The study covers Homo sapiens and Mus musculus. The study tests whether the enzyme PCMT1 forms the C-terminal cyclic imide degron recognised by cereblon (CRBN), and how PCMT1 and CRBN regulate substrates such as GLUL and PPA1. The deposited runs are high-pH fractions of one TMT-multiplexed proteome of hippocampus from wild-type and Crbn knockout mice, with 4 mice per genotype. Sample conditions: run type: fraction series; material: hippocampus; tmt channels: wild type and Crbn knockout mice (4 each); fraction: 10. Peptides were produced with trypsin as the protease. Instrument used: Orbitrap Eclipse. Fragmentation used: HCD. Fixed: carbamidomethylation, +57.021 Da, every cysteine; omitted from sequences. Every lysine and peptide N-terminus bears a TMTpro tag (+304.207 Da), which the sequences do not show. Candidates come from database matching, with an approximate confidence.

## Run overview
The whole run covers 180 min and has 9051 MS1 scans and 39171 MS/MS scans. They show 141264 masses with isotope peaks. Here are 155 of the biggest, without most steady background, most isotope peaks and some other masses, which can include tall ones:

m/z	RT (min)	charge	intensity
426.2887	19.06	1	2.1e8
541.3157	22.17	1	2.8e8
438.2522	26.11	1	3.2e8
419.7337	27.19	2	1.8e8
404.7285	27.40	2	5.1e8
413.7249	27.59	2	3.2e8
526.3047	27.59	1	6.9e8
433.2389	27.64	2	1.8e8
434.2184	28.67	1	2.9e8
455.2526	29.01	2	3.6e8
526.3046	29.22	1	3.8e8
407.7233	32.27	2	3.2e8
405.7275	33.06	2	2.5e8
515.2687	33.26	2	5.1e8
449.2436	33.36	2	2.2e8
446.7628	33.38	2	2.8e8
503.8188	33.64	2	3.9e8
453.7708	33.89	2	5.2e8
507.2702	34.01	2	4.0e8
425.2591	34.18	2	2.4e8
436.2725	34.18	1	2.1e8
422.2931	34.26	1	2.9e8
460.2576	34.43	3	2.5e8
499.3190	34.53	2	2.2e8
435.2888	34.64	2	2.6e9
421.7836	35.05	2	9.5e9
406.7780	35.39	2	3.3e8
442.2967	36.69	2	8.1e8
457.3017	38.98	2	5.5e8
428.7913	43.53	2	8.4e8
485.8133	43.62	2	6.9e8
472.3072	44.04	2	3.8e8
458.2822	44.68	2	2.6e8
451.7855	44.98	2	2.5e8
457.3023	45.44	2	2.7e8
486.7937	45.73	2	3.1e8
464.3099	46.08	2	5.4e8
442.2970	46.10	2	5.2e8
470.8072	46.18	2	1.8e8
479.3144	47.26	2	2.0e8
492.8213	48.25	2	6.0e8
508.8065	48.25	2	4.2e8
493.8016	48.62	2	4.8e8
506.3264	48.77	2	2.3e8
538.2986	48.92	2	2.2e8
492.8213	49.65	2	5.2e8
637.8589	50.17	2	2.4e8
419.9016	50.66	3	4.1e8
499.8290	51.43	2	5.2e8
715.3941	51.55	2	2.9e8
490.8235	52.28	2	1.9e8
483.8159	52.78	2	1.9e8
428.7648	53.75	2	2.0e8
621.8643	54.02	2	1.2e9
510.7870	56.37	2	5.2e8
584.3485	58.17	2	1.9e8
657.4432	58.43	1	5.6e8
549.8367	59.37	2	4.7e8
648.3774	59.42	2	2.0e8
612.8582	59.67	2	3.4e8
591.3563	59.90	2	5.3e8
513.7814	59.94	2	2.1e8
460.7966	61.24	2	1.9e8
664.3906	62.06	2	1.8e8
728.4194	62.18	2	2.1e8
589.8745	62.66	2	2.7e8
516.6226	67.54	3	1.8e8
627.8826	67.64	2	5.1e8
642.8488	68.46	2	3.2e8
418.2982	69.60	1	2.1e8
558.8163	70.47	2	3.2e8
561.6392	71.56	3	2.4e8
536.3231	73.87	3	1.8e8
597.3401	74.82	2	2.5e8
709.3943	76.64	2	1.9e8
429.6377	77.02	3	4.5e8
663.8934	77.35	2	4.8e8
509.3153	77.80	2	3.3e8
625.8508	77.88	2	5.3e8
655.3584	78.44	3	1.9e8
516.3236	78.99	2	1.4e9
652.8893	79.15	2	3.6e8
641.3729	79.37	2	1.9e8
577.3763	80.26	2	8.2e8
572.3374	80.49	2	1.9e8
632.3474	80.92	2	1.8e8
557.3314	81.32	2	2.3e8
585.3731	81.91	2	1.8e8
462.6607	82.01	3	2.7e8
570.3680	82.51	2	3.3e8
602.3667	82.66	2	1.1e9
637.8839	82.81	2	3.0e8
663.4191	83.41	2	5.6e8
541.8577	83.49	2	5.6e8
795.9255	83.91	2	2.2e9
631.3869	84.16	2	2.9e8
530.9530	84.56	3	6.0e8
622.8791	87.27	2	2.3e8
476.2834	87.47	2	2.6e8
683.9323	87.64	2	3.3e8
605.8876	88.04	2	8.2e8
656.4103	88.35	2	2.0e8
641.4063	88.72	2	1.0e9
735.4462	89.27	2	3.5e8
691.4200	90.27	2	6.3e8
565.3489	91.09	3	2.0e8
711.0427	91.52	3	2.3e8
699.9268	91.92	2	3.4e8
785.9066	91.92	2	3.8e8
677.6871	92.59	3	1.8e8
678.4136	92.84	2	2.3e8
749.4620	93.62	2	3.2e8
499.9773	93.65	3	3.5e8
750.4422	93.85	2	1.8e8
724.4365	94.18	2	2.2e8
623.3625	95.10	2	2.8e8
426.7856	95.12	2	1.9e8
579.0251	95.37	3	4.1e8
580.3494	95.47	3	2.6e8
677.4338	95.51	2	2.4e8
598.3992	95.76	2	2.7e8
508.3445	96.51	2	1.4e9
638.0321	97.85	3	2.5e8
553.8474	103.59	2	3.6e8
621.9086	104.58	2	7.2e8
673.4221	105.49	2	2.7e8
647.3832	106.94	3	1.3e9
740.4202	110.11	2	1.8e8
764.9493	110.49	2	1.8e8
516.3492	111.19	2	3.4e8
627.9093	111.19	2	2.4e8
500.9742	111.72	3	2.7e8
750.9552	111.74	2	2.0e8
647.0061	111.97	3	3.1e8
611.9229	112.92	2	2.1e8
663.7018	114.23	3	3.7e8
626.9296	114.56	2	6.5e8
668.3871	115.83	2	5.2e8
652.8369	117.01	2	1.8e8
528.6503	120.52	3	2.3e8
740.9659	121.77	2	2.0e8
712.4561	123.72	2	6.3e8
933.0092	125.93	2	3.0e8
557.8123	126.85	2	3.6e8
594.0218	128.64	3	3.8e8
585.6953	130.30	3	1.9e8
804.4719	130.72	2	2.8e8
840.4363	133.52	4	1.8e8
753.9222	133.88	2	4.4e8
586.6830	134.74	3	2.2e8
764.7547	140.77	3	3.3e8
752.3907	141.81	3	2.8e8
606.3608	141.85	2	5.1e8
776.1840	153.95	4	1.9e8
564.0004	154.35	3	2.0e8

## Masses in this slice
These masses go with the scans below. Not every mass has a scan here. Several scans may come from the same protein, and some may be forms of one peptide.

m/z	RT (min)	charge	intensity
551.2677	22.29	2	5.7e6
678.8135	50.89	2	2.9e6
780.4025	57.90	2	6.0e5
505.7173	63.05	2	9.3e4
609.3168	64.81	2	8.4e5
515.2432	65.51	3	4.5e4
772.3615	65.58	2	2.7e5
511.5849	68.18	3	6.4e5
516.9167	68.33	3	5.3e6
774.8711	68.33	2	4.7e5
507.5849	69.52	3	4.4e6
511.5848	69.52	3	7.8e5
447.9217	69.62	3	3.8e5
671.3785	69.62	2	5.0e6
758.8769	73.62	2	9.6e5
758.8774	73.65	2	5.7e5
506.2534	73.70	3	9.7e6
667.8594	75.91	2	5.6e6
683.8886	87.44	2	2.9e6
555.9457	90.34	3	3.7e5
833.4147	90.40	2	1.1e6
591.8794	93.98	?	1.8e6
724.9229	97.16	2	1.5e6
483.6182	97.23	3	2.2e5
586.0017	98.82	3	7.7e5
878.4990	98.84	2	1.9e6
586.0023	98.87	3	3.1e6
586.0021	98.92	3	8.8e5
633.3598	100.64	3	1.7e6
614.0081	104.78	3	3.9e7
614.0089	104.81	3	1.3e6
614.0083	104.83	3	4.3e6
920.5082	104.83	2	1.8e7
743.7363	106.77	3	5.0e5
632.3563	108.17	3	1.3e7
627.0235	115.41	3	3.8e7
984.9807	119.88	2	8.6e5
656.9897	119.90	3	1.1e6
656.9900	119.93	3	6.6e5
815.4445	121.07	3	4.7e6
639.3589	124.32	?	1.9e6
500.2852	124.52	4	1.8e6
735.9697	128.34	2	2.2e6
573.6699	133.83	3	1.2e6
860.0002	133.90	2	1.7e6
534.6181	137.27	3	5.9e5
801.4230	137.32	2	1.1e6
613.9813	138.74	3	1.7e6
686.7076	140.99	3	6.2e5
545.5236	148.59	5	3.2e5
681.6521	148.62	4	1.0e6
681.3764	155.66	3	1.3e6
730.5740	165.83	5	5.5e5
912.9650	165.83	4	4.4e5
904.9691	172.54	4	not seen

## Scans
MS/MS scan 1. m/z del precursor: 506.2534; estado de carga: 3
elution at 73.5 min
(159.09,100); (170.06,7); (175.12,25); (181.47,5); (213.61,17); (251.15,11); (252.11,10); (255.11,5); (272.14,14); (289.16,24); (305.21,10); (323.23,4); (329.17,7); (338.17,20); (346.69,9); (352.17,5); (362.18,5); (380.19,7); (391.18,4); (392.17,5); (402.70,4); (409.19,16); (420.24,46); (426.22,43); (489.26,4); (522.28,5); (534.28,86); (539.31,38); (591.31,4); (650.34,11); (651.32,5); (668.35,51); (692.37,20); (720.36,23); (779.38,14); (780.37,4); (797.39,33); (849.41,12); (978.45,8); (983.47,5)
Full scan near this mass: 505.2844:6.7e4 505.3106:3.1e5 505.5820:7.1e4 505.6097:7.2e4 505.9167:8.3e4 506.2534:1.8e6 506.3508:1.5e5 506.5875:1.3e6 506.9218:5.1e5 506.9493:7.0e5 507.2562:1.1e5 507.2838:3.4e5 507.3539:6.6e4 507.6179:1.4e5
Peak assignments:
imm(W) 159.09
b(2) 534.28
y(5) 668.35
b(1) 420.24
y(3) 426.22
y(4) 539.31
y(6) 797.39
y(1) 175.12
y(2) 289.16
b(3) 720.36
a(3) 692.37
y(3)²⁺ 213.61
y(3)-NH3 409.19
y(2)-NH3 272.14
y(6)-H2O 779.38
b(4) 849.41
y(5)-H2O 650.34
int. LH 251.15
int. HN 252.11
tag ion 305.21
b(5) 978.45
int. ELH 380.19
y(4)-NH3 522.28
int. ELH-H2O 362.18
y(7) 983.47
y(5)-NH3 651.32
y(6)-NH3 780.37
ID: DNWEELHNR, secure, 99%

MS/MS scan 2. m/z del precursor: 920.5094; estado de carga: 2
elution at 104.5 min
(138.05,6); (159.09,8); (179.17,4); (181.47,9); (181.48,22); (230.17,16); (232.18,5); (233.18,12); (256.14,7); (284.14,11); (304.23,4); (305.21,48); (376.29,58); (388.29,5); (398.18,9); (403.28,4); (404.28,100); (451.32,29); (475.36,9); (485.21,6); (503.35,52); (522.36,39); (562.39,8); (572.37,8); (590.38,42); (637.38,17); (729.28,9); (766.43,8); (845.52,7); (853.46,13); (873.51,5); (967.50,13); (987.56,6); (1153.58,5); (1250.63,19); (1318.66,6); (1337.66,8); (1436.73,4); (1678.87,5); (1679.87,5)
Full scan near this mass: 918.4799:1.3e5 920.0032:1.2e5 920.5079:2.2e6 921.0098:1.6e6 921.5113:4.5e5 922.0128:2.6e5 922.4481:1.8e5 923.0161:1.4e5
Peak assignments:
b(1) 404.28
a(1) 376.29
b(2) 503.35
tag ion 305.21
b(3) 590.38
y(2) 522.36
y(1) 451.32
y(8) 1250.63
y(3) 637.38
y(6) 967.50
y(5) 853.46
int. PW 284.14
int. PWN 398.18
int. PWNSED 729.28
a(2) 475.36
b(3)-H2O 572.37
a(3) 562.39
imm(W) 159.09
y(4) 766.43
y(9) 1337.66
int. PW-CO 256.14
a(5) 845.52
int. SPWN 485.21
b(6) 987.56
b(9) 1318.66
b(5) 873.51
y(7) 1153.58
y(10) 1436.73
ID: VVSPWNSEDAK, secure, 99%

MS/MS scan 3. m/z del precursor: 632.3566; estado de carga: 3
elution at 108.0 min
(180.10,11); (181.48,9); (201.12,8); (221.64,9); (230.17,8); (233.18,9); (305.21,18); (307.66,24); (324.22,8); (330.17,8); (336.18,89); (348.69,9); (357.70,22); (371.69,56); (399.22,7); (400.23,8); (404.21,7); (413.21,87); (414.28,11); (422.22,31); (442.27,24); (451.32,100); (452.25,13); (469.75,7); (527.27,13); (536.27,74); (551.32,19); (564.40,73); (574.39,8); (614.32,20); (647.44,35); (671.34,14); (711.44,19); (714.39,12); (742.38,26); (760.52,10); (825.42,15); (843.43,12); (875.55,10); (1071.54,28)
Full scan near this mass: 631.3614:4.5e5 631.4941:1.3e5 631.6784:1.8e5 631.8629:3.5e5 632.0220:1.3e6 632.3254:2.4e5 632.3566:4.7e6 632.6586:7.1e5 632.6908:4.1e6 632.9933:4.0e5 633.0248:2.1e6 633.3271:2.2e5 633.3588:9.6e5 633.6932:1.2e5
Peak assignments:
y(1) 451.32
b(4)²⁺ 336.18
b(6)-H2O²⁺ 413.21
b(8)²⁺ 536.27
y(2) 564.40
b(5)²⁺ 371.69
y(3)-CH4SO 647.44
b(6)²⁺ 422.22
b(8) 1071.54
b(5) 742.38
b(1) 442.27
b(3)²⁺ 307.66
b(3) 614.32
y(3) 711.44
tag ion 305.21
b(6)-H2O 825.42
b(4) 671.34
b(8)-H2O²⁺ 527.27
a(5) 714.39
b(6) 843.43
a(1) 414.28
y(5)-CH4SO 875.55
y(4)-CH4SO 760.52
b(1)²⁺ 221.64
int. TLD 330.17
b(7)-H2O²⁺ 469.75
ID: HGDGATLDIM(ox)LK, secure, 99%

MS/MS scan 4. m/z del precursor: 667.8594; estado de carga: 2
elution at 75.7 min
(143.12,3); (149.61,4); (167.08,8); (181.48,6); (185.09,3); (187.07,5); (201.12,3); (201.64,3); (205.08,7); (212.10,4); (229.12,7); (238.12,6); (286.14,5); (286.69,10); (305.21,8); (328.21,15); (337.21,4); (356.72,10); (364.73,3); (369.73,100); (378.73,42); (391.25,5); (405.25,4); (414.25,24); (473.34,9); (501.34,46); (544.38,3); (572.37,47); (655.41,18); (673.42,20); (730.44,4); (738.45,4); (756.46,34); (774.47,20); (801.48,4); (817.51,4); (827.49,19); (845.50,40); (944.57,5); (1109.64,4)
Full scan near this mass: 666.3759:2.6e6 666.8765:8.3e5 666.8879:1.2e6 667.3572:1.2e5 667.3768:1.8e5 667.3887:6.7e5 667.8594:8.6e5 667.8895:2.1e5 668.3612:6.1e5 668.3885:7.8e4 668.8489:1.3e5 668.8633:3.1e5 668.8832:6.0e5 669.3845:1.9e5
Peak assignments:
b(3) 572.37
b(2) 501.34
b(6) 845.50
b(5)-H2O 756.46
b(4) 673.42
b(5) 774.47
b(6)-H2O 827.49
b(4)-H2O 655.41
a(2) 473.34
tag ion 305.21
y(2) 205.08
int. VE 229.12
b(7) 944.57
y(2)-H2O 187.07
int. VEG 286.14
a(6) 817.51
int. VE-CO 201.12
a(3) 544.38
ID: PVATTAVEGAD, secure, 99%

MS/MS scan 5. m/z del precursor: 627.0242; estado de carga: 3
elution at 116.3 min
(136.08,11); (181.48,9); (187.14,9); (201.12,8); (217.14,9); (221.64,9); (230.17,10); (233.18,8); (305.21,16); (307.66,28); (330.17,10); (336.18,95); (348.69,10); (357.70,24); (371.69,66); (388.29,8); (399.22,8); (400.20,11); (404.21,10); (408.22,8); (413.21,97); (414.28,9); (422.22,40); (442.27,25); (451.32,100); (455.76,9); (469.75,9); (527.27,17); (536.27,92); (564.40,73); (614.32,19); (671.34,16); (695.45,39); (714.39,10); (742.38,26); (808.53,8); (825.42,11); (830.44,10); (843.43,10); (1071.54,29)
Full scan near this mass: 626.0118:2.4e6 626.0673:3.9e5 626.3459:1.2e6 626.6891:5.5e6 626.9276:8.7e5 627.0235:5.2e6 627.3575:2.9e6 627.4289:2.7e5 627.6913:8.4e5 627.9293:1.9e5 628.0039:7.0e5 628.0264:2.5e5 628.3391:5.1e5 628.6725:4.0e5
Against scan 3, this peptide measures about 16.00 Da lighter. Shared peaks include that scan's b(5), b(5)²⁺, b(6), b(6)²⁺, b(8), b(8)²⁺, y(1) and y(2). Moved by the same mass: that scan's y(3) to 695.45.
Peak assignments:
y(1) 451.32
b(6)-H2O²⁺ 413.21
b(4)²⁺ 336.18
b(8)²⁺ 536.27
y(2) 564.40
b(5)²⁺ 371.69
b(6)²⁺ 422.22
y(3) 695.45
b(8) 1071.54
b(3)²⁺ 307.66
b(5) 742.38
b(1) 442.27
b(3) 614.32
b(8)-H2O²⁺ 527.27
b(4) 671.34
tag ion 305.21
b(6)-H2O 825.42
int. TLD 330.17
a(5) 714.39
b(6) 843.43
b(1)²⁺ 221.64
a(1) 414.28
b(7)-H2O²⁺ 469.75
y(4) 808.53
ID: HGDGATLDIMLK, secure, 99%

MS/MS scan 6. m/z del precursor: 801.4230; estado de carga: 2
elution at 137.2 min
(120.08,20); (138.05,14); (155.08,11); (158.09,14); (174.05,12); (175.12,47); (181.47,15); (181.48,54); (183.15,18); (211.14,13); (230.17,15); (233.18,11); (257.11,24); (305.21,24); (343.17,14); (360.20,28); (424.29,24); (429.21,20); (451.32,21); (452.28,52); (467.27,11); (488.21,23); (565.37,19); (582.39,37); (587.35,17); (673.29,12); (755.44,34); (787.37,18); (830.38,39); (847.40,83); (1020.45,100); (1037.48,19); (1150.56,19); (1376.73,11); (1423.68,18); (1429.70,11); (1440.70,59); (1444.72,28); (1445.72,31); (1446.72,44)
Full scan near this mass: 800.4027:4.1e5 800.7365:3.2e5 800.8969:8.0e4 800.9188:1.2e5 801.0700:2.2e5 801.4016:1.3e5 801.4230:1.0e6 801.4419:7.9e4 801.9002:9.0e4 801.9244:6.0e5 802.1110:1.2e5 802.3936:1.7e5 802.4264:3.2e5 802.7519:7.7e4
Peak assignments:
y(9)-NH3 1020.45
y(8) 847.40
b(1) 452.28
y(1) 175.12
y(8)-NH3 830.38
b(3) 755.44
y(3) 360.20
tag ion 305.21
a(1) 424.29
int. PGFGE 488.21
imm(F) 120.08
b(2) 565.37
y(9) 1037.48
y(10) 1150.56
y(3)-NH3 343.17
y(1)-NH3 158.09
int. PG 155.08
ID: FLW(kyn)PGFGENAR, probable, 90%

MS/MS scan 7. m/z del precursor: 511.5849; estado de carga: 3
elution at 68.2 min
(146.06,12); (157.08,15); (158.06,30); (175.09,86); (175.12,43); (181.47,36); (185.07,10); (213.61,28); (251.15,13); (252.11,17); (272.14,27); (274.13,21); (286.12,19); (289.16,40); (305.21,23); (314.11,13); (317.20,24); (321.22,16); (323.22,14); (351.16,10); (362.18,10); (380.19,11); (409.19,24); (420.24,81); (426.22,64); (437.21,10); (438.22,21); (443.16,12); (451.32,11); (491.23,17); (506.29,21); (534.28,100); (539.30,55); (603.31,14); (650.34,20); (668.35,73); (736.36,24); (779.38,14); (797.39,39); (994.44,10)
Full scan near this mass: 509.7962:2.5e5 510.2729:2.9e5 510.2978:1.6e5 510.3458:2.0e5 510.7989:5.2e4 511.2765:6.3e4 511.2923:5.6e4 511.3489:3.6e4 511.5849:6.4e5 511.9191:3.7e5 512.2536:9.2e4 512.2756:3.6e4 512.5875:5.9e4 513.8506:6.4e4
Relative to scan 1, the neutral mass is about 15.99 Da heavier. Shared peaks include scan 1's b(2), y(1), y(2), y(3), y(3)²⁺, y(4), y(5) and y(6). Moved by the same mass: that scan's b(3) to 736.36, b(5) to 994.44.
Peak assignments:
b(2) 534.28
b(1) 420.24
y(5) 668.35
y(3) 426.22
y(4) 539.30
y(1) 175.12
y(2) 289.16
y(6) 797.39
y(3)²⁺ 213.61
y(2)-NH3 272.14
y(3)-NH3 409.19
b(3) 736.36
tag ion 305.21
a(2) 506.29
y(5)-H2O 650.34
y(7)-H2O²⁺ 491.23
int. HN 252.11
y(6)-H2O 779.38
int. LH 251.15
int. ELH 380.19
b(5) 994.44
int. ELH-H2O 362.18
ID: DNW(ox)EELHNR, probable, 90%

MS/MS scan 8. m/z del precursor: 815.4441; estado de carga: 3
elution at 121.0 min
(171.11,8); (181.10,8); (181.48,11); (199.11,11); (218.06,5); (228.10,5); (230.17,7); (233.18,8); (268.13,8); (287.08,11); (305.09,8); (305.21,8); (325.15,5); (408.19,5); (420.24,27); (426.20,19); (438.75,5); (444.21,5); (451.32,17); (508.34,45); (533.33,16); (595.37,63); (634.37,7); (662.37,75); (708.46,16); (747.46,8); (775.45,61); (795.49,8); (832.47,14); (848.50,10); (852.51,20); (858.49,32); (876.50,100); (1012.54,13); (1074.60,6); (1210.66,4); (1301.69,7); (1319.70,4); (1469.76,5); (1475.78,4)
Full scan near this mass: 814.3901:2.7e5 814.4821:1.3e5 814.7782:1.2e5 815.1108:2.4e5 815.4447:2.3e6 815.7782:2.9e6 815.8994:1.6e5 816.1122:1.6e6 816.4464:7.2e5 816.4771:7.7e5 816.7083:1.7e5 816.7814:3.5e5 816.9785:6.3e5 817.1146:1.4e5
Peak assignments:
b(5) 876.50
b(3) 662.37
y(3) 595.37
b(4) 775.45
y(2) 508.34
b(5)-H2O 858.49
b(1) 420.24
y(6) 852.51
y(1) 451.32
b(2) 533.33
y(4) 708.46
y(7) 1012.54
int. TP 199.11
int. CGS-H2O 287.08
a(5) 848.50
int. CGS 305.09
tag ion 305.21
a(4) 747.46
y(5) 795.49
int. TP-CO 171.11
int. TP-H2O 181.10
a(3) 634.37
b(10)-H2O 1301.69
b(7) 1074.60
int. CG 218.06
int. PTSGT 444.21
b(10) 1319.70
ID: DLELTPTSGTLCGSLSGK, secure, 99%

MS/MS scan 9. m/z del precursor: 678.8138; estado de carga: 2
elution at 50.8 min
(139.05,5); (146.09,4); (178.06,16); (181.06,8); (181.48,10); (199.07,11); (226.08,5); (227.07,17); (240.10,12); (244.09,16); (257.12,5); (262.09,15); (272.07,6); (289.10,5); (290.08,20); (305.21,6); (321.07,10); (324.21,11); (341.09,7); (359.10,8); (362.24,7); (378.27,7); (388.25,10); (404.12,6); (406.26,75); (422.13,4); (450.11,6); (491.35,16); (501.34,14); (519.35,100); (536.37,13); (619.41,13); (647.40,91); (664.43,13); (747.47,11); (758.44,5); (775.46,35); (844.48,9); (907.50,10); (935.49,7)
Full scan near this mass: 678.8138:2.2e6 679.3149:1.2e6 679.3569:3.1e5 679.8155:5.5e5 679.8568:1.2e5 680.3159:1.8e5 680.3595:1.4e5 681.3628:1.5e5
Peak assignments:
b(2) 519.35
b(3) 647.40
b(1) 406.26
b(4) 775.46
int. CE 290.08
y(2)-H2O 244.09
a(2) 491.35
int. CE-CO 262.09
b(2)-H2O 501.34
a(3) 619.41
a(4) 747.47
int. CC 321.07
a(5) 907.50
a(1) 378.27
b(5) 935.49
int. CE-H2O 272.07
tag ion 305.21
y(3)-H2O 404.12
int. CCE 450.11
int. QC 289.10
b(4)-NH3 758.44
int. QQ 257.12
y(3) 422.13
ID: TIQQCCEN, probable, 95%

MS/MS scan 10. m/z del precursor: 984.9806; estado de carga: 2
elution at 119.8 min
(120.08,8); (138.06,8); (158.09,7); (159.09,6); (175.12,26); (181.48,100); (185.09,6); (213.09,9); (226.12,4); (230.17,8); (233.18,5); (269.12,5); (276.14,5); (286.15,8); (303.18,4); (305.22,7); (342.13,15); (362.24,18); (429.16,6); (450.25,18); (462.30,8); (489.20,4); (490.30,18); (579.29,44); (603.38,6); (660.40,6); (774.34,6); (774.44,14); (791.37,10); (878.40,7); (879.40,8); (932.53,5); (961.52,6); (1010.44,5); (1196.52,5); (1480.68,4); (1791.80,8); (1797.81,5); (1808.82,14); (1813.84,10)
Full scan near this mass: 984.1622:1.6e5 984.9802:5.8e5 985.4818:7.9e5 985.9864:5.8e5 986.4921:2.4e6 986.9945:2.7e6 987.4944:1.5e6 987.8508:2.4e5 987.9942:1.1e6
Peak assignments:
y(4) 579.29
y(1) 175.12
b(1) 362.24
y(3) 450.25
b(2) 490.30
int. PDE 342.13
b(5) 774.44
y(6) 791.37
int. PD 213.09
y(2)-NH3 286.15
y(7) iso1 879.40
imm(F) 120.08
a(2) 462.30
y(7) 878.40
tag ion 305.22
y(1)-NH3 158.09
b(4) 660.40
imm(W) 159.09
int. SP 185.09
b(3) 603.38
int. SPDE 429.16
y(6)-NH3 774.34
int. FQ 276.14
int. PDEF 489.20
y(2) 303.18
ID: GQLGNWMSPDEFQR, secure, 99%

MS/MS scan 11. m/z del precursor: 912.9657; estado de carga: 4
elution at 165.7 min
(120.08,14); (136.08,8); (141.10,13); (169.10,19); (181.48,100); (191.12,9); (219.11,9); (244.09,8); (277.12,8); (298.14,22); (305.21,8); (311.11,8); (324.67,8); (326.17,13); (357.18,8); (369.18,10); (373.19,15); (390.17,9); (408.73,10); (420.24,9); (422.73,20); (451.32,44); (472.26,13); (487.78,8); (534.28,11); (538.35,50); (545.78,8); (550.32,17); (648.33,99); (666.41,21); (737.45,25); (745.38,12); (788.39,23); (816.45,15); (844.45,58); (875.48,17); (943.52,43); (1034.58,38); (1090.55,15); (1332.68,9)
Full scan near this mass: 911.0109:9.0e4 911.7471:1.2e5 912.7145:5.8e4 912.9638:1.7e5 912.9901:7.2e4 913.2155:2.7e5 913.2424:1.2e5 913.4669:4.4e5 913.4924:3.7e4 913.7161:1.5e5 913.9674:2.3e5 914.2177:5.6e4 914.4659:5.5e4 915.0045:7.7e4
Peak assignments:
b(3) 648.33
b(5) 844.45
y(2) 538.35
y(1) 451.32
b(6) 943.52
y(7) 1034.58
y(4) 737.45
int. PAE 298.14
y(3) 666.41
int. PA 169.10
b(7) 1090.55
a(5) 816.45
imm(F) 120.08
int. PA-CO 141.10
b(4) 745.38
b(2) 534.28
int. PAEA 369.18
b(1) 420.24
int. AF 219.11
int. AF-CO 191.12
b(9) 1332.68
int. M(ox)LE 390.17
int. FE 277.12
int. M(ox)Y 311.11
tag ion 305.21
imm(Y) 136.08
int. LEN 357.18
int. EN 244.09
ID: DNNPVVM(ox)LENELM(ox)YGVAFELPAEAQSK, secure, 99%

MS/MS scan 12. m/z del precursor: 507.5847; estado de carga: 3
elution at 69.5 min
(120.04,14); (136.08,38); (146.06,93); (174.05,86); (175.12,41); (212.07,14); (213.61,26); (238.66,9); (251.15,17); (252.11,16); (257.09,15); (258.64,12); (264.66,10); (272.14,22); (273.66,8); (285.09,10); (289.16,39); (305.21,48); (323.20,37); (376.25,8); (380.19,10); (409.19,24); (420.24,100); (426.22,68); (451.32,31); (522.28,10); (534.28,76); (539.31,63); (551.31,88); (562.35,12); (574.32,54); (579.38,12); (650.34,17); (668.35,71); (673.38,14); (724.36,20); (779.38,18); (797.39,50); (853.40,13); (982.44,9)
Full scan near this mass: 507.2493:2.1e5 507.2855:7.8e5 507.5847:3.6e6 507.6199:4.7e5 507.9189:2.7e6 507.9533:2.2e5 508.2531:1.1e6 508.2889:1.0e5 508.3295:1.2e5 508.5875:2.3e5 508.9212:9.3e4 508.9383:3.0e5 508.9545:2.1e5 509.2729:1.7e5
Against scan 1, the neutral mass is about 3.99 Da heavier. Recurring here: scan 1's b(2), y(1), y(2), y(3), y(3)²⁺, y(4), y(5) and y(6). Shifted by that mass: that scan's b(3) to 724.36, b(4) to 853.40, b(5) to 982.44.
Peak assignments:
b(1) 420.24
b(2) 534.28
y(5) 668.35
y(3) 426.22
y(4) 539.31
y(6) 797.39
tag ion 305.21
y(1) 175.12
y(2) 289.16
y(3)²⁺ 213.61
y(3)-NH3 409.19
y(2)-NH3 272.14
b(3) 724.36
y(6)-H2O 779.38
y(5)-H2O 650.34
int. LH 251.15
int. HN 252.11
b(4) 853.40
int. ELH 380.19
y(4)-NH3 522.28
b(5) 982.44
ID: DNW(kyn)EELHNR, probable, 90%

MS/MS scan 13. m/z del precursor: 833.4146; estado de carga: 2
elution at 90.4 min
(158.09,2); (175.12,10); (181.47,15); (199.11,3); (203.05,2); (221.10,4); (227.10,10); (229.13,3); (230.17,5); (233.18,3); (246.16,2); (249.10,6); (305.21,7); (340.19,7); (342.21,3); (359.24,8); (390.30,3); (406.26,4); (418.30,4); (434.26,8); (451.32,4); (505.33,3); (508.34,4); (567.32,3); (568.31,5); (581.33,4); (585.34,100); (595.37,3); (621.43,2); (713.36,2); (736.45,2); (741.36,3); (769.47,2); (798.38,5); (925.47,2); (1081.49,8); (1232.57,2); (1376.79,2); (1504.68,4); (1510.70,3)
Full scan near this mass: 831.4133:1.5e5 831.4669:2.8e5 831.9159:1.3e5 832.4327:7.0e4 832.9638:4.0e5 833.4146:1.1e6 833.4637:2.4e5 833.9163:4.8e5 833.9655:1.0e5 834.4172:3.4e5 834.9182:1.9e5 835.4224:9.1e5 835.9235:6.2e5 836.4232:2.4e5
Peak assignments:
y(5) 585.34
y(1) 175.12
int. PE 227.10
b(1) 434.26
b(7) 1081.49
y(3) 359.24
tag ion 305.21
int. PEI 340.19
y(5)-NH3 568.31
b(4) 798.38
b(2) 581.33
a(1) 406.26
int. PE-CO 199.11
y(3)-NH3 342.21
y(2)-NH3 229.13
b(3) 741.36
y(5)-H2O 567.32
y(1)-NH3 158.09
a(3) 713.36
y(2) 246.16
y(9) 925.47
y(11) 1232.57
ID: EFCGPADPEIAR, secure, 99%

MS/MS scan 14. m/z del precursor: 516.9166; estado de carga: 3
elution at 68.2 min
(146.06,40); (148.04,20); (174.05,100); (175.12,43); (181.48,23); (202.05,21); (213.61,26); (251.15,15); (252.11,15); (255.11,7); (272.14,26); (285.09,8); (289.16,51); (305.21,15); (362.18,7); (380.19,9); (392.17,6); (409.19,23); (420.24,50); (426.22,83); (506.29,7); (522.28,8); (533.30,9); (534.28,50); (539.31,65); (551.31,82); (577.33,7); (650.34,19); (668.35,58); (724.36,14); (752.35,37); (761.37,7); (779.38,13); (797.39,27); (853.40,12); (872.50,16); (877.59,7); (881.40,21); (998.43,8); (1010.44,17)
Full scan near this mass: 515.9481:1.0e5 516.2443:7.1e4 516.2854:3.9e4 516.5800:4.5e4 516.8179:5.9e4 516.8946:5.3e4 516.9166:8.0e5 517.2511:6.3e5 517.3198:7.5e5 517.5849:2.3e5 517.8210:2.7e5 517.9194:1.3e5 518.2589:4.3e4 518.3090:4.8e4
Against scan 1, the neutral mass is about 31.99 Da heavier. The peaks in common include scan 1's b(2), y(1), y(2), y(3), y(3)²⁺, y(4), y(5) and y(6). Moved by the same mass: scan 1's b(3) to 752.35, b(4) to 881.40, b(5) to 1010.44.
Peak assignments:
y(3) 426.22
y(4) 539.31
y(5) 668.35
y(2) 289.16
b(1) 420.24
b(2) 534.28
y(1) 175.12
b(3) 752.35
y(6) 797.39
y(3)²⁺ 213.61
y(2)-NH3 272.14
y(3)-NH3 409.19
b(4) 881.40
y(5)-H2O 650.34
b(5) 1010.44
tag ion 305.21
int. LH 251.15
int. HN 252.11
a(3) 724.36
y(6)-H2O 779.38
a(4) 853.40
int. ELH 380.19
y(7)-NH3 998.43
y(4)-NH3 522.28
int. ELH-H2O 362.18
a(2) 506.29
ID: DNW(diox)EELHNR, probable, 90%

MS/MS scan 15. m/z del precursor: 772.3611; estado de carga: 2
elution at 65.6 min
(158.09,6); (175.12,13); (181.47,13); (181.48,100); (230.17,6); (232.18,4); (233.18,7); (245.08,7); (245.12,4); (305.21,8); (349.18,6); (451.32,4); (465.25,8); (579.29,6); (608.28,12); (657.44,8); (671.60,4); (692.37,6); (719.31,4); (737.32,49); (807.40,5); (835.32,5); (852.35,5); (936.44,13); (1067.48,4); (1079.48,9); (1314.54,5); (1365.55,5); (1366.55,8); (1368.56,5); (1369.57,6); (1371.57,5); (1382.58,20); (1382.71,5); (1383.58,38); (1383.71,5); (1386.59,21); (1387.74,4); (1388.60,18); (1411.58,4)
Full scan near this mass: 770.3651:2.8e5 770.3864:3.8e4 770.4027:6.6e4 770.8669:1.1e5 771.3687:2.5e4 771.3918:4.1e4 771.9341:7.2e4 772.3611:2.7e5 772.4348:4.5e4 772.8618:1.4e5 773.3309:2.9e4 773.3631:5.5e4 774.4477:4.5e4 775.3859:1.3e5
Peak assignments:
y(6) 737.32
y(1) 175.12
b(6) 936.44
y(5) 608.28
y(10) 1079.48
b(1) 465.25
tag ion 305.21
b(4) 692.37
y(1)-NH3 158.09
y(3) 349.18
b(3) 579.29
b(5) 807.40
y(7) 852.35
y(7)-NH3 835.32
b(7) 1067.48
y(2)-NH3 245.12
y(6)-H2O 719.31
ID: CGGIDEMQSSR, secure, 99%

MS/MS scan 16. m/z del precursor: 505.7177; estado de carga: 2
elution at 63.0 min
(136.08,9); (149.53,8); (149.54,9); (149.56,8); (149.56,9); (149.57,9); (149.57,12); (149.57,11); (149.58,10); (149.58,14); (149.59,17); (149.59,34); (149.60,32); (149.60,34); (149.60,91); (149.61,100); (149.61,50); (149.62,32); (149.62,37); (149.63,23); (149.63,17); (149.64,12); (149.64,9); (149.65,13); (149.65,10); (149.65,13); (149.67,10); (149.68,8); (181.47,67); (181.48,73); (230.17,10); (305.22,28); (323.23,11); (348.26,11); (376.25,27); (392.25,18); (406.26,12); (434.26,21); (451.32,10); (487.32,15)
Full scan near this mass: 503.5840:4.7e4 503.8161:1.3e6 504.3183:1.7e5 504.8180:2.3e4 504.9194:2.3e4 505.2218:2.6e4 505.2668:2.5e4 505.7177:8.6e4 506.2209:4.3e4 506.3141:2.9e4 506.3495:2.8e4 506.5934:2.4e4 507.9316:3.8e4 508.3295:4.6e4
Peak assignments: -
ID: no reliable match

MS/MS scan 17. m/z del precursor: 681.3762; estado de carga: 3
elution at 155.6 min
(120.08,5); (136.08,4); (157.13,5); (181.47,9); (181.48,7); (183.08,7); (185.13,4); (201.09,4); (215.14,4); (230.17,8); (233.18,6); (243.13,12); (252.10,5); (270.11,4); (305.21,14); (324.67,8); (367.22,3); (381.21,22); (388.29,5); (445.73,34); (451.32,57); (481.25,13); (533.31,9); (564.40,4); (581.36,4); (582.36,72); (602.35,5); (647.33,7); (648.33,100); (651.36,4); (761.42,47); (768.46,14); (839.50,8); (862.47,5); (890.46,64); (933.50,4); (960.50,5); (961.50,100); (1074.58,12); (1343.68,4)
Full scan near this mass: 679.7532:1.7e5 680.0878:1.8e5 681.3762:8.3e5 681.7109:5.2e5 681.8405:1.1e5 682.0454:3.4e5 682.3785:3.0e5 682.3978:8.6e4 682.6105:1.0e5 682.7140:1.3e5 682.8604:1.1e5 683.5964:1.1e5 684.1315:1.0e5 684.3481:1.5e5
Peak assignments:
b(6) 961.50
b(3) 648.33
y(2) 582.36
b(5) 890.46
y(1) 451.32
b(4) 761.42
tag ion 305.21
y(4) 768.46
int. IE 243.13
b(7) 1074.58
b(2) 533.31
y(5) 839.50
int. EA-H2O 183.08
a(5) 862.47
int. AI-CO 157.13
int. EA 201.09
b(10)-H2O 1343.68
a(6) 933.50
int. IE-CO 215.14
int. AI 185.13
ID: PMDIEAIEASVMK, secure, 99%

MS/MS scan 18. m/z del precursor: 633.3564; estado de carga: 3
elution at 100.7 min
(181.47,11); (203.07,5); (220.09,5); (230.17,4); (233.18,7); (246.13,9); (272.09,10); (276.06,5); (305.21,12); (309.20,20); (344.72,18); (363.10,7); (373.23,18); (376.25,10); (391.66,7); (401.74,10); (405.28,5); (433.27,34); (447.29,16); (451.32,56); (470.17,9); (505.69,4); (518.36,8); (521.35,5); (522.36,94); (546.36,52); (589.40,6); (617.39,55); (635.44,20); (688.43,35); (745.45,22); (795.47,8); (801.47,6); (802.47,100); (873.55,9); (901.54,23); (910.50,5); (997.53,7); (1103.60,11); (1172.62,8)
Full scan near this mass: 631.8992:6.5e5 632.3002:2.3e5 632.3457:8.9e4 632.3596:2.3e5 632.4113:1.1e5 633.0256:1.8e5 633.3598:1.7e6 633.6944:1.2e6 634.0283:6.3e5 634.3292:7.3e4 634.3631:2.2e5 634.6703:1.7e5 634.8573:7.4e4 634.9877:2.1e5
Peak assignments:
b(6) 802.47
y(2) 522.36
y(1) 451.32
b(3) 617.39
b(2) 546.36
b(4) 688.43
b(1) 433.27
b(7) 901.54
b(5) 745.45
y(3) 635.44
tag ion 305.21
b(9) 1103.60
a(7) 873.55
a(2) 518.36
y(4) 795.47
y(6) 997.53
int. SDC 363.10
a(3) 589.40
a(1) 405.28
y(5) 910.50
int. SD 203.07
int. DC 276.06
ID: QLAAGGVSDCLAK, probable, 90%

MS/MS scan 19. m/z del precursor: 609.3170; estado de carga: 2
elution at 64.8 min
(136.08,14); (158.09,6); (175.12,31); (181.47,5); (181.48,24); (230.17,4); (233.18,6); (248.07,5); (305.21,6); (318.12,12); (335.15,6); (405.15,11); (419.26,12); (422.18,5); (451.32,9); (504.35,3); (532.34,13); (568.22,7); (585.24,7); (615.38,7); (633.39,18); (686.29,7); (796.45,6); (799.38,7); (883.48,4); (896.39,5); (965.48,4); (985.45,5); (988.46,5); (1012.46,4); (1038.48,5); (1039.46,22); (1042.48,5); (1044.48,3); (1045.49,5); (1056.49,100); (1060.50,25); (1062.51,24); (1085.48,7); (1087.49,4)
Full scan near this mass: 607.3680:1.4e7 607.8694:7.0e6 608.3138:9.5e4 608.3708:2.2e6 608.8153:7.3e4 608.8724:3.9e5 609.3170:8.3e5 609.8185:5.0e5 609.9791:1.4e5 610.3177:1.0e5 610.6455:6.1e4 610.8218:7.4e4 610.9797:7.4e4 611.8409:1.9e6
Peak assignments:
y(1) 175.12
b(3) 633.39
imm(Y) 136.08
b(2) 532.34
y(2)-NH3 318.12
b(1) 419.26
y(3)-NH3 405.15
y(4) 585.24
b(3)-H2O 615.38
y(5) 686.29
y(6) 799.38
y(4)-NH3 568.22
b(4) 796.45
tag ion 305.21
y(2) 335.15
y(1)-NH3 158.09
y(3) 422.18
b(5) 883.48
a(2) 504.35
ID: NLTYSCR, secure, 99%

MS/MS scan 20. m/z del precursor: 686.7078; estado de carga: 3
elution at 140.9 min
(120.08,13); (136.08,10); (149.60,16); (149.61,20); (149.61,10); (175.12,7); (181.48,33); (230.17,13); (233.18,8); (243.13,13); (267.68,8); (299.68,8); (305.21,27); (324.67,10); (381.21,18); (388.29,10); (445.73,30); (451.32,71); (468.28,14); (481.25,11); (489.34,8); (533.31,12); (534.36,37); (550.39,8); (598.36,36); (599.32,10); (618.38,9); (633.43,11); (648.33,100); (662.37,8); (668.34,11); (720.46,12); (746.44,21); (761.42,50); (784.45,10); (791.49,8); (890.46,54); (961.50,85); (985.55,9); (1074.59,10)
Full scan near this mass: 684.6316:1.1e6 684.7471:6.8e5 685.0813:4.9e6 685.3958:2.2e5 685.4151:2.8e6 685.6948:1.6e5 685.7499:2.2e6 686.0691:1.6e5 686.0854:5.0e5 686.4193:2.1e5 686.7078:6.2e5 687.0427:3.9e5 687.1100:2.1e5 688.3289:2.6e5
Compared with scan 17, the neutral mass is about 15.99 Da heavier. Recurring here: that scan's b(2), b(3), b(4), b(5), b(6), b(7) and y(1). Shifted by that mass: that scan's y(2) to 598.36, y(4) to 784.45.
Peak assignments:
b(3) 648.33
b(6) 961.50
y(1) 451.32
b(5) 890.46
b(4) 761.42
y(2)-CH4SO 534.36
y(2) 598.36
tag ion 305.21
int. IE 243.13
y(4)-CH4SO 720.46
b(2) 533.31
y(3)-CH4SO 633.43
b(7) 1074.59
y(4) 784.45
y(5)-CH4SO 791.49
y(2)²⁺ 299.68
y(2)-CH4SO²⁺ 267.68
ID: PMDIEAIEASVM(ox)K, secure, 99%

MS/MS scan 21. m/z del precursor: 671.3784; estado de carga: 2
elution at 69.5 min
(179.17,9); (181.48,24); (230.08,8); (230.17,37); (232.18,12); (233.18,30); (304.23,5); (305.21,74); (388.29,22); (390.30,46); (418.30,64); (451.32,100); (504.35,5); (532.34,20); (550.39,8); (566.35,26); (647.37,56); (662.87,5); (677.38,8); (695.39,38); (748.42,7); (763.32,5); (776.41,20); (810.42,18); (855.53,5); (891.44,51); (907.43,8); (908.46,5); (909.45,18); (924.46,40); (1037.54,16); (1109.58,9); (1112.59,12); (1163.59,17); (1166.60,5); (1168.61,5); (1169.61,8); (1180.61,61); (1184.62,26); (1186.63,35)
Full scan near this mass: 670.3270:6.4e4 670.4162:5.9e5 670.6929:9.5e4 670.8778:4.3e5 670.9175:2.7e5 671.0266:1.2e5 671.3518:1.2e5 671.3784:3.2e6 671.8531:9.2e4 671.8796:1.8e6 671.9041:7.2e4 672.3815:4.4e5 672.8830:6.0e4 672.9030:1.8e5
Peak assignments:
y(1) 451.32
tag ion 305.21
b(1) 418.30
b(4) 647.37
b(6) 891.44
a(1) 390.30
y(6) 924.46
y(3) 695.39
y(2) 566.35
b(3) 532.34
b(5) 776.41
y(4) 810.42
y(6)-NH3 907.43
int. GGD 230.08
y(3)-H2O 677.38
a(5) 748.42
parent-NH3²⁺ 662.87
a(3) 504.35
ID: LGGDEDK, secure, 98%

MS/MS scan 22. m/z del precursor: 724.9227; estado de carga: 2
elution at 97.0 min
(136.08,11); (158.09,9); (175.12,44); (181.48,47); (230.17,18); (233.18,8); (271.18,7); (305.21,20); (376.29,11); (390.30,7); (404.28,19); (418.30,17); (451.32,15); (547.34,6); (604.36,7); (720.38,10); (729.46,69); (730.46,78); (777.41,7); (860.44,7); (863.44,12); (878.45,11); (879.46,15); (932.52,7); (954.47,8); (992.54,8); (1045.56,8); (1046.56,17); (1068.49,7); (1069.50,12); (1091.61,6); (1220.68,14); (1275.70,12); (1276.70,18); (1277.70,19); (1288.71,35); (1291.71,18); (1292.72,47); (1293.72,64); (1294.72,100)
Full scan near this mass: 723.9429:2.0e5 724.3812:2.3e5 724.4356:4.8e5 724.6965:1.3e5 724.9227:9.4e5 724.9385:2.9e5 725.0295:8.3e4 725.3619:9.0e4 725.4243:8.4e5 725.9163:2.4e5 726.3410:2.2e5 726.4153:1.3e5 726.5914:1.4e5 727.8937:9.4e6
Peak assignments:
y(7) 729.46
y(1) 175.12
tag ion 305.21
b(1) 404.28
b(6) 878.45
a(1) 376.29
b(4) 720.38
y(1)-NH3 158.09
y(10) 1045.56
b(6)-H2O 860.44
y(2)-NH3 271.18
b(5) 777.41
ID: VNSDGTLVALR, secure, 99%

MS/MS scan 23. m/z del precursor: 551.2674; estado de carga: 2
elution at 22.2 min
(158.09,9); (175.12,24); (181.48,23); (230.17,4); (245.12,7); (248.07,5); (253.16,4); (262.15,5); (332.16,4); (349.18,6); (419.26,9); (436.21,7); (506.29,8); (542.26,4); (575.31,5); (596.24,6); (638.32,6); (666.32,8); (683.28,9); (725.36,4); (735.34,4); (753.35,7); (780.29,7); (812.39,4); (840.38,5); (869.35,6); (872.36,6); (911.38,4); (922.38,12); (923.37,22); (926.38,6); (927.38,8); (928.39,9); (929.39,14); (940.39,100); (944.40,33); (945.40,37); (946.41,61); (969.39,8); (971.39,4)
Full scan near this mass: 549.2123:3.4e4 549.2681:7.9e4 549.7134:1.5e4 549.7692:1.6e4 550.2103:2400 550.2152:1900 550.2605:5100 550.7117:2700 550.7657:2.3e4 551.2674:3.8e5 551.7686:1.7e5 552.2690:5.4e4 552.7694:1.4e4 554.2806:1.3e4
Peak assignments:
y(1) 175.12
b(1) 419.26
y(1)-NH3 158.09
y(6) 683.28
b(2) 506.29
b(3) 666.32
y(2)-NH3 245.12
y(4) 436.21
b(4) 753.35
y(3) 349.18
y(5) 596.24
a(3) 638.32
b(5) 840.38
y(2) 262.15
a(4) 725.36
y(3)-NH3 332.16
parent-H2O²⁺ 542.26
b(4)-H2O 735.34
a(5) 812.39
ID: NSCSSSR, secure, 99%

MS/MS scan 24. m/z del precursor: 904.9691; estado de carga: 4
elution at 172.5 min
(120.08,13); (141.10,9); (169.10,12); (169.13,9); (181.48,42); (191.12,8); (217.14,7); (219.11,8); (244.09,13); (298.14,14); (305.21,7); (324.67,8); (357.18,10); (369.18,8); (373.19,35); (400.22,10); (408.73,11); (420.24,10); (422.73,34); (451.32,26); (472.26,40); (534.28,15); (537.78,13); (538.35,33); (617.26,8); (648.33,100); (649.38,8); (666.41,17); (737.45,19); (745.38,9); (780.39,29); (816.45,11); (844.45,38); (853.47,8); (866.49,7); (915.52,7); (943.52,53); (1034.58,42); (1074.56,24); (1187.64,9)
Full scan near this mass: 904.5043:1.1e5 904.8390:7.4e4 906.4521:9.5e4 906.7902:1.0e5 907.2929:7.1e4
Against scan 11, this peptide measures about 31.99 Da lighter. Shared peaks include that scan's b(4), b(5), b(6), y(1), y(2), y(3), y(4) and y(7).
Peak assignments:
b(3) 648.33
b(6) 943.52
y(7) 1034.58
b(5) 844.45
y(2) 538.35
y(1) 451.32
b(7) 1074.56
y(4) 737.45
y(3) 666.41
b(2) 534.28
int. PAE 298.14
int. EN 244.09
imm(F) 120.08
int. PA 169.10
a(5) 816.45
int. LEN 357.18
b(1) 420.24
b(4) 745.38
b(8) 1187.64
int. PA-CO 141.10
int. AF-CO 191.12
int. AF 219.11
int. PAEA 369.18
y(3)-NH3 649.38
y(5) 866.49
a(6) 915.52
tag ion 305.21
ID: DNNPVVMLENELMYGVAFELPAEAQSK, secure, 99%

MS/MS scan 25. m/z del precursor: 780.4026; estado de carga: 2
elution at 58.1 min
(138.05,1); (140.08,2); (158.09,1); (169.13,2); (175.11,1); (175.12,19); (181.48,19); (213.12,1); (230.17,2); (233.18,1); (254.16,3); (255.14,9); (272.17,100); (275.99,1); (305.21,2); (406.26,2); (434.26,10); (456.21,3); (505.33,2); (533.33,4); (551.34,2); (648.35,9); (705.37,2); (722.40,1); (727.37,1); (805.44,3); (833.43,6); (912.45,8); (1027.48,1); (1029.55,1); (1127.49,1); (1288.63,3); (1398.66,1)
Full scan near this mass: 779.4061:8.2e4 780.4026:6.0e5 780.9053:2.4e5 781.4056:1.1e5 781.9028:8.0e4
Peak assignments:
y(2) 272.17
y(1) 175.12
b(1) 434.26
y(2)-NH3 255.14
b(3) 648.35
y(9) 912.45
b(5) 833.43
b(2) 533.33
b(10) 1288.63
y(2)-H2O 254.16
a(5) 805.44
int. PVGSD 456.21
a(1) 406.26
b(4) 705.37
tag ion 305.21
a(2) 505.33
b(7) 1029.55
y(7) 727.37
y(10) 1027.48
y(1)-NH3 158.09
ID: EVN(deam)GQPVGSDPR, secure, 99%

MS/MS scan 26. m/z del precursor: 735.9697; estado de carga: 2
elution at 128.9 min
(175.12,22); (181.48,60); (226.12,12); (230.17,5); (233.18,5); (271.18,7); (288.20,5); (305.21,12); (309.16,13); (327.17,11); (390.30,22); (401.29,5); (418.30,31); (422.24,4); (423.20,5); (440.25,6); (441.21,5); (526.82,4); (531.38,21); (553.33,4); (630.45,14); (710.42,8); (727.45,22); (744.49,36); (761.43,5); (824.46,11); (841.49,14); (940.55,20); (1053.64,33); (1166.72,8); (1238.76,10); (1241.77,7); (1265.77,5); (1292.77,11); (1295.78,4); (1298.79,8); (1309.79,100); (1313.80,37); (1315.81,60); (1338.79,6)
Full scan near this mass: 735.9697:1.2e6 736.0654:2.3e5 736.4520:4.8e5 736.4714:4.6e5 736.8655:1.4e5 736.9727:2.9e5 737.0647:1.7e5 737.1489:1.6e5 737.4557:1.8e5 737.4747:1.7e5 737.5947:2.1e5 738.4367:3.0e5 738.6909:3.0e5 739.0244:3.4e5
Peak assignments:
b(4) 744.49
y(9) 1053.64
b(1) 418.30
a(1) 390.30
y(1) 175.12
y(6) 727.45
b(2) 531.38
y(8) 940.55
b(3) 630.45
y(7) 841.49
int. PQT-H2O 309.16
int. PQ 226.12
tag ion 305.21
y(7)-NH3 824.46
int. PQT 327.17
y(6)-NH3 710.42
y(2)-NH3 271.18
int. PQTI 440.25
y(2) 288.20
y(3) 401.29
int. NPQT 441.21
int. PQTIL 553.33
ID: IIVNPQTILR, secure, 99%

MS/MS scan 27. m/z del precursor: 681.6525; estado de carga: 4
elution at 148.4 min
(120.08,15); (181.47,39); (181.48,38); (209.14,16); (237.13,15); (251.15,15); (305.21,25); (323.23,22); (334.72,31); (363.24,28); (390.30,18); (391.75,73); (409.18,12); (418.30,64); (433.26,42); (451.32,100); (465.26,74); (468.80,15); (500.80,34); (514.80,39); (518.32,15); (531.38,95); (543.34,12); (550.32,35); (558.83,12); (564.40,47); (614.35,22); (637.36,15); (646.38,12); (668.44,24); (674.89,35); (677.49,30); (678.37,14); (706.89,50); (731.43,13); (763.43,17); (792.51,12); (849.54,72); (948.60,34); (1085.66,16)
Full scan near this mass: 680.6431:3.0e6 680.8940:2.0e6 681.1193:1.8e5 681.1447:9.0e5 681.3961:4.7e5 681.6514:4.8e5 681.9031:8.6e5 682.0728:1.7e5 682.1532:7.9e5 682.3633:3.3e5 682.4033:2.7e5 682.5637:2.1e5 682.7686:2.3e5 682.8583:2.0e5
Peak assignments:
y(1) 451.32
b(2) 531.38
b(6)²⁺ 465.26
b(5)²⁺ 391.75
y(5) 849.54
b(1) 418.30
b(11)²⁺ 706.89
y(2) 564.40
b(7)²⁺ 514.80
b(8)²⁺ 550.32
y(6) 948.60
b(3)²⁺ 334.72
y(3) 677.49
b(4)²⁺ 363.24
tag ion 305.21
b(3) 668.44
b(9)²⁺ 614.35
a(1) 390.30
b(12)²⁺ 763.43
y(7) 1085.66
int. HV-CO 209.14
int. LH 251.15
int. HV 237.13
b(10)²⁺ 678.37
y(4) 792.51
y(7)²⁺ 543.34
int. HVGD 409.18
ID: ILHGGM(ox)VAQQGLLHVGDIIK, secure, 99%

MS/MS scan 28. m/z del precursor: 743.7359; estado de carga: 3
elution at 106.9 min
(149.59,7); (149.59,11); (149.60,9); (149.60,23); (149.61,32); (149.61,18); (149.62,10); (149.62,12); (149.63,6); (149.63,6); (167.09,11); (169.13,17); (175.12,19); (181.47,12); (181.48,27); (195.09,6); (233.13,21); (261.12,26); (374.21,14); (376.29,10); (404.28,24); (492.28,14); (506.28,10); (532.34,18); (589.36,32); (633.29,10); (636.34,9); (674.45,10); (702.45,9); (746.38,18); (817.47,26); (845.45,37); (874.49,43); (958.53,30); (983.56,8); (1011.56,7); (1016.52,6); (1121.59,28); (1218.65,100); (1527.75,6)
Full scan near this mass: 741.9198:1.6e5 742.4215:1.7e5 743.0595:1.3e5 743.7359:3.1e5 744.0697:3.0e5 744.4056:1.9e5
Peak assignments:
y(10) 1218.65
b(6) 874.49
y(7) 845.45
b(3) 589.36
y(8) 958.53
y(9) 1121.59
b(5) 817.47
int. PY 261.12
b(1) 404.28
int. PY-CO 233.13
y(1) 175.12
b(2) 532.34
y(6) 746.38
int. PYI 374.21
int. GH-CO 167.09
a(4) 674.45
b(7)²⁺ 506.28
y(5) 633.29
a(1) 376.29
b(9)²⁺ 636.34
b(4) 702.45
a(7) 983.56
b(7) 1011.56
y(13) 1527.75
int. GH 195.09
ID: VQGIDGHPYIVLNNTER, secure, 99%

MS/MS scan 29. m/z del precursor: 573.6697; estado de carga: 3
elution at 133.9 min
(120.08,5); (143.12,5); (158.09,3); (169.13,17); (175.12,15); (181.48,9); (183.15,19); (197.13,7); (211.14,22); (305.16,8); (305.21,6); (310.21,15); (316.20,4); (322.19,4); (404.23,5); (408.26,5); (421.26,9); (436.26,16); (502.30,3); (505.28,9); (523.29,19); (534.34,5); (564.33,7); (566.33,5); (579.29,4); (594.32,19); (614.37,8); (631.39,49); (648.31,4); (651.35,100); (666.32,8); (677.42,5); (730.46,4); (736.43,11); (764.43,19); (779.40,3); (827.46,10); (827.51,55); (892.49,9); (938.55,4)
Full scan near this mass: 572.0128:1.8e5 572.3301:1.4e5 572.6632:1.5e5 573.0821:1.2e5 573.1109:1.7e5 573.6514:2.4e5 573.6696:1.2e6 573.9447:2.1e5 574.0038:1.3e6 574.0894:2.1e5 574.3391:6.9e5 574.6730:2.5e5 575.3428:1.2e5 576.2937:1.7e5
Peak assignments:
b(4) 651.35
y(7) 827.51
y(5) 631.39
int. PI 211.14
int. PI-CO 183.15
b(2) 523.29
b(3) 594.32
b(5) 764.43
int. PV-CO 169.13
b(1) 436.26
y(1) 175.12
int. VPI 310.21
a(5) 736.43
y(3) 421.26
b(6) 892.49
b(2)-H2O 505.28
y(5)-NH3 614.37
y(2)-NH3 305.16
int. PV 197.13
tag ion 305.21
y(4) 534.34
y(3)-NH3 404.23
a(3) 566.33
a(1) 408.26
imm(F) 120.08
y(8)-NH3 938.55
y(5)²⁺ 316.20
y(6) 730.46
y(2) 322.19
y(1)-NH3 158.09
ID: MSAGLQPVPIVFR, secure, 99%

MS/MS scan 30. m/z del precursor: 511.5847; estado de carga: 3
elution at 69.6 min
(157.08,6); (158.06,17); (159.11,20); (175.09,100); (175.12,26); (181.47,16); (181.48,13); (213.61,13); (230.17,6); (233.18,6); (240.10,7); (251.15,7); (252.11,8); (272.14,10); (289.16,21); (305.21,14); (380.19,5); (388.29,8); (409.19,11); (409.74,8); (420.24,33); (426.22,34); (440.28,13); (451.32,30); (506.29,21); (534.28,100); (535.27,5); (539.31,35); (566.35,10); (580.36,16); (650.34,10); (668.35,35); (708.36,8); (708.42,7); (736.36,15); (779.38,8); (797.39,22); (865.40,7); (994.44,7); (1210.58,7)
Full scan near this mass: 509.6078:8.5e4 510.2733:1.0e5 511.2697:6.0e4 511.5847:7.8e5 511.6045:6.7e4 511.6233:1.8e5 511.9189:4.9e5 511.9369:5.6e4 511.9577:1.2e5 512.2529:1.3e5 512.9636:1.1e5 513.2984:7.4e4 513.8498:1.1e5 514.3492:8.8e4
The same precursor as scan 7. Shared peaks include that scan's b(5), y(1), y(2), y(3), y(3)²⁺, y(4), y(5) and y(6).
Peak assignments:
b(2) 534.28
y(4) 539.31
y(5) 668.35
y(3) 426.22
b(1) 420.24
y(1) 175.12
y(6) 797.39
y(2) 289.16
a(2) 506.29
b(3) 736.36
tag ion 305.21
y(3)²⁺ 213.61
y(3)-NH3 409.19
y(2)-NH3 272.14
y(5)-H2O 650.34
a(3) 708.36
int. HN 252.11
y(6)-H2O 779.38
b(4) 865.40
int. LH 251.15
b(5) 994.44
int. ELH 380.19
ID: DNW(ox)EELHNR, probable, 90%

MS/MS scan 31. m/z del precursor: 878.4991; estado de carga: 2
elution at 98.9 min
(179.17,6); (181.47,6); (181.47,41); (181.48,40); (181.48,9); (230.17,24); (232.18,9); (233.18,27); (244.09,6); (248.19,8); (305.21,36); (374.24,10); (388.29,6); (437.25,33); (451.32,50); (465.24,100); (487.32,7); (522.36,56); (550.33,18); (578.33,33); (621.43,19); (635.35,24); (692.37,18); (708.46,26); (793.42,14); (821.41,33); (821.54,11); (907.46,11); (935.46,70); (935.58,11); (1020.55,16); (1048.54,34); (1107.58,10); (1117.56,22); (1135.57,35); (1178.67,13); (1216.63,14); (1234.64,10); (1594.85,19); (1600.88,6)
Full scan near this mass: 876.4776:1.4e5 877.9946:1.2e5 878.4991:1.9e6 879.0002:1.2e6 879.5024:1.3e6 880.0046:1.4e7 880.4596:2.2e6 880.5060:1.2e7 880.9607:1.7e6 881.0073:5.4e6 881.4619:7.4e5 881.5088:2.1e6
Peak assignments:
b(1) 465.24
b(6) 935.46
y(2) 522.36
y(1) 451.32
tag ion 305.21
b(8) 1135.57
b(7) 1048.54
b(2) 578.33
a(1) 437.25
b(5) 821.41
y(4) 708.46
b(3) 635.35
b(8)-H2O 1117.56
y(3) 621.43
b(4) 692.37
a(2) 550.33
a(7) 1020.55
b(9)-H2O 1216.63
a(5) 793.42
y(9) 1178.67
y(5) 821.54
y(6) 935.58
a(6) 907.46
a(8) 1107.58
b(9) 1234.64
int. EN 244.09
ID: CIGGENLSVAK, secure, 99%

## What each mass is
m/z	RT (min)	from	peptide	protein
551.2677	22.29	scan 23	NSCSSSR	Npepps (or a close relative)
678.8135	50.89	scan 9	TIQQCCEN	Npepps
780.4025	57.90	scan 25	EVN(deam)GQPVGSDPR	Mpp2
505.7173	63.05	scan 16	unlabelled	-
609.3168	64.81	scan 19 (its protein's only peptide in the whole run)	NLTYSCR	Nr2c2 (rests on one peptide)
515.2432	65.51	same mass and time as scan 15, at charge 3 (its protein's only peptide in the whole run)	CGGIDEMQSSR	Znf148 (rests on one peptide)
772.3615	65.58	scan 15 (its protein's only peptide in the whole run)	CGGIDEMQSSR	Znf148 (rests on one peptide)
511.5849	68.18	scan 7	DNW(ox)EELHNR	Npepps
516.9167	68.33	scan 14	DNW(diox)EELHNR	Npepps
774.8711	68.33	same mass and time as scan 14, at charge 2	DNW(diox)EELHNR	Npepps
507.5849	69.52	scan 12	DNW(kyn)EELHNR	Npepps
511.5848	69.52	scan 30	DNW(ox)EELHNR	Npepps
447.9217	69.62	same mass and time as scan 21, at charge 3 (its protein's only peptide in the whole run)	LGGDEDK	RAP1GAP (rests on one peptide)
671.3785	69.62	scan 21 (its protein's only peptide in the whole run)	LGGDEDK	RAP1GAP (rests on one peptide)
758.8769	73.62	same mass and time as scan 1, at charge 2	DNWEELHNR	Npepps
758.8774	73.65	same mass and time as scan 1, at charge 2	DNWEELHNR	Npepps
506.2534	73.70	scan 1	DNWEELHNR	Npepps
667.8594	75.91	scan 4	PVATTAVEGAD	Psmd5
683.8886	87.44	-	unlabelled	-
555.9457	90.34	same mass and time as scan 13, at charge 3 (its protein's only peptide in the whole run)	EFCGPADPEIAR	Nme7 (rests on one peptide)
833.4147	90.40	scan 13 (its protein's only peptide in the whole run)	EFCGPADPEIAR	Nme7 (rests on one peptide)
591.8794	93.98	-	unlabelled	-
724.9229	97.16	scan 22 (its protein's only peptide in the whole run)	VNSDGTLVALR	Cdh13 (rests on one peptide)
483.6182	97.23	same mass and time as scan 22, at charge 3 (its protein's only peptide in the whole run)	VNSDGTLVALR	Cdh13 (rests on one peptide)
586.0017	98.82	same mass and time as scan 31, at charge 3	CIGGENLSVAK	Psmd5
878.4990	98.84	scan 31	CIGGENLSVAK	Psmd5
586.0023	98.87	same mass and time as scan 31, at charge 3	CIGGENLSVAK	Psmd5
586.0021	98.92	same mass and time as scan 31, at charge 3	CIGGENLSVAK	Psmd5
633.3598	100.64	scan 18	QLAAGGVSDCLAK	Plg
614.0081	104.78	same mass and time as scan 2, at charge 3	VVSPWNSEDAK	Pdhb
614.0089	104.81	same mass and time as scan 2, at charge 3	VVSPWNSEDAK	Pdhb
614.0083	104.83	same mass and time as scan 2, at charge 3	VVSPWNSEDAK	Pdhb
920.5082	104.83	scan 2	VVSPWNSEDAK	Pdhb
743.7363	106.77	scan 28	VQGIDGHPYIVLNNTER	Cgnl1
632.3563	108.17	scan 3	HGDGATLDIM(ox)LK	Npepps
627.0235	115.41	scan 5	HGDGATLDIMLK	Npepps
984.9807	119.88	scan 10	GQLGNWMSPDEFQR	Pck2
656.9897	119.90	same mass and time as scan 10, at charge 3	GQLGNWMSPDEFQR	Pck2
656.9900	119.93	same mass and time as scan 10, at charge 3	GQLGNWMSPDEFQR	Pck2
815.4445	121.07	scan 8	DLELTPTSGTLCGSLSGK	Mpp2
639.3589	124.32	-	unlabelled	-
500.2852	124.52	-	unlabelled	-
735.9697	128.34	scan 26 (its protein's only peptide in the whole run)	IIVNPQTILR	Mrpl21 (rests on one peptide)
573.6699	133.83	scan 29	MSAGLQPVPIVFR	Pdhb
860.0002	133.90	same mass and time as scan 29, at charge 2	MSAGLQPVPIVFR	Pdhb
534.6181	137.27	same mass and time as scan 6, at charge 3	FLW(kyn)PGFGENAR	Pck2
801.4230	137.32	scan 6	FLW(kyn)PGFGENAR	Pck2
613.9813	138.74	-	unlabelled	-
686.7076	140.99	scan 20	PMDIEAIEASVM(ox)K	Pdhb
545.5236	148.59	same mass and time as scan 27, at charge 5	ILHGGM(ox)VAQQGLLHVGDIIK	Mpp2
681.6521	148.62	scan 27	ILHGGM(ox)VAQQGLLHVGDIIK	Mpp2
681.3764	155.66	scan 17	PMDIEAIEASVMK	Pdhb
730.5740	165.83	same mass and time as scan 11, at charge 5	DNNPVVM(ox)LENELM(ox)YGVAFELPAEAQSK	Pdhb
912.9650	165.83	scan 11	DNNPVVM(ox)LENELM(ox)YGVAFELPAEAQSK	Pdhb
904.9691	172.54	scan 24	DNNPVVMLENELMYGVAFELPAEAQSK	Pdhb

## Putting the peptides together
- Scans 1, 3, 5, 7, 9, 12, 14, 23 and 30: 4 peptides of Puromycin-sensitive aminopeptidase (Npepps, Q11011). These scans cover residues 338-344, 755-766, 834-842 and 884-891 of its 920 residues. 1 of the peptides could also come from a close relative.
- Scans 2, 11, 17, 20, 24 and 29: 4 peptides of Pyruvate dehydrogenase E1 component subunit beta, mitochondrial (Pdhb, Q9D051). These scans cover residues 133-145, 174-184, 193-219 and 273-285 of its 359 residues.
- Scans 4 and 31: 2 peptides of 26S proteasome non-ATPase regulatory subunit 5 (Psmd5, Q8BJY1). These scans cover residues 133-143 and 494-504 of its 504 residues.
- Scans 6 and 10: 2 peptides of Phosphoenolpyruvate carboxykinase [GTP], mitochondrial (Pck2, Q8BH04). These scans cover residues 129-142 and 543-553 of its 640 residues.
- Scans 8, 25 and 27: 3 peptides of MAGUK p55 subfamily member 2 (Mpp2, Q9WV34). These scans cover residues 167-198 and 299-316 of its 552 residues.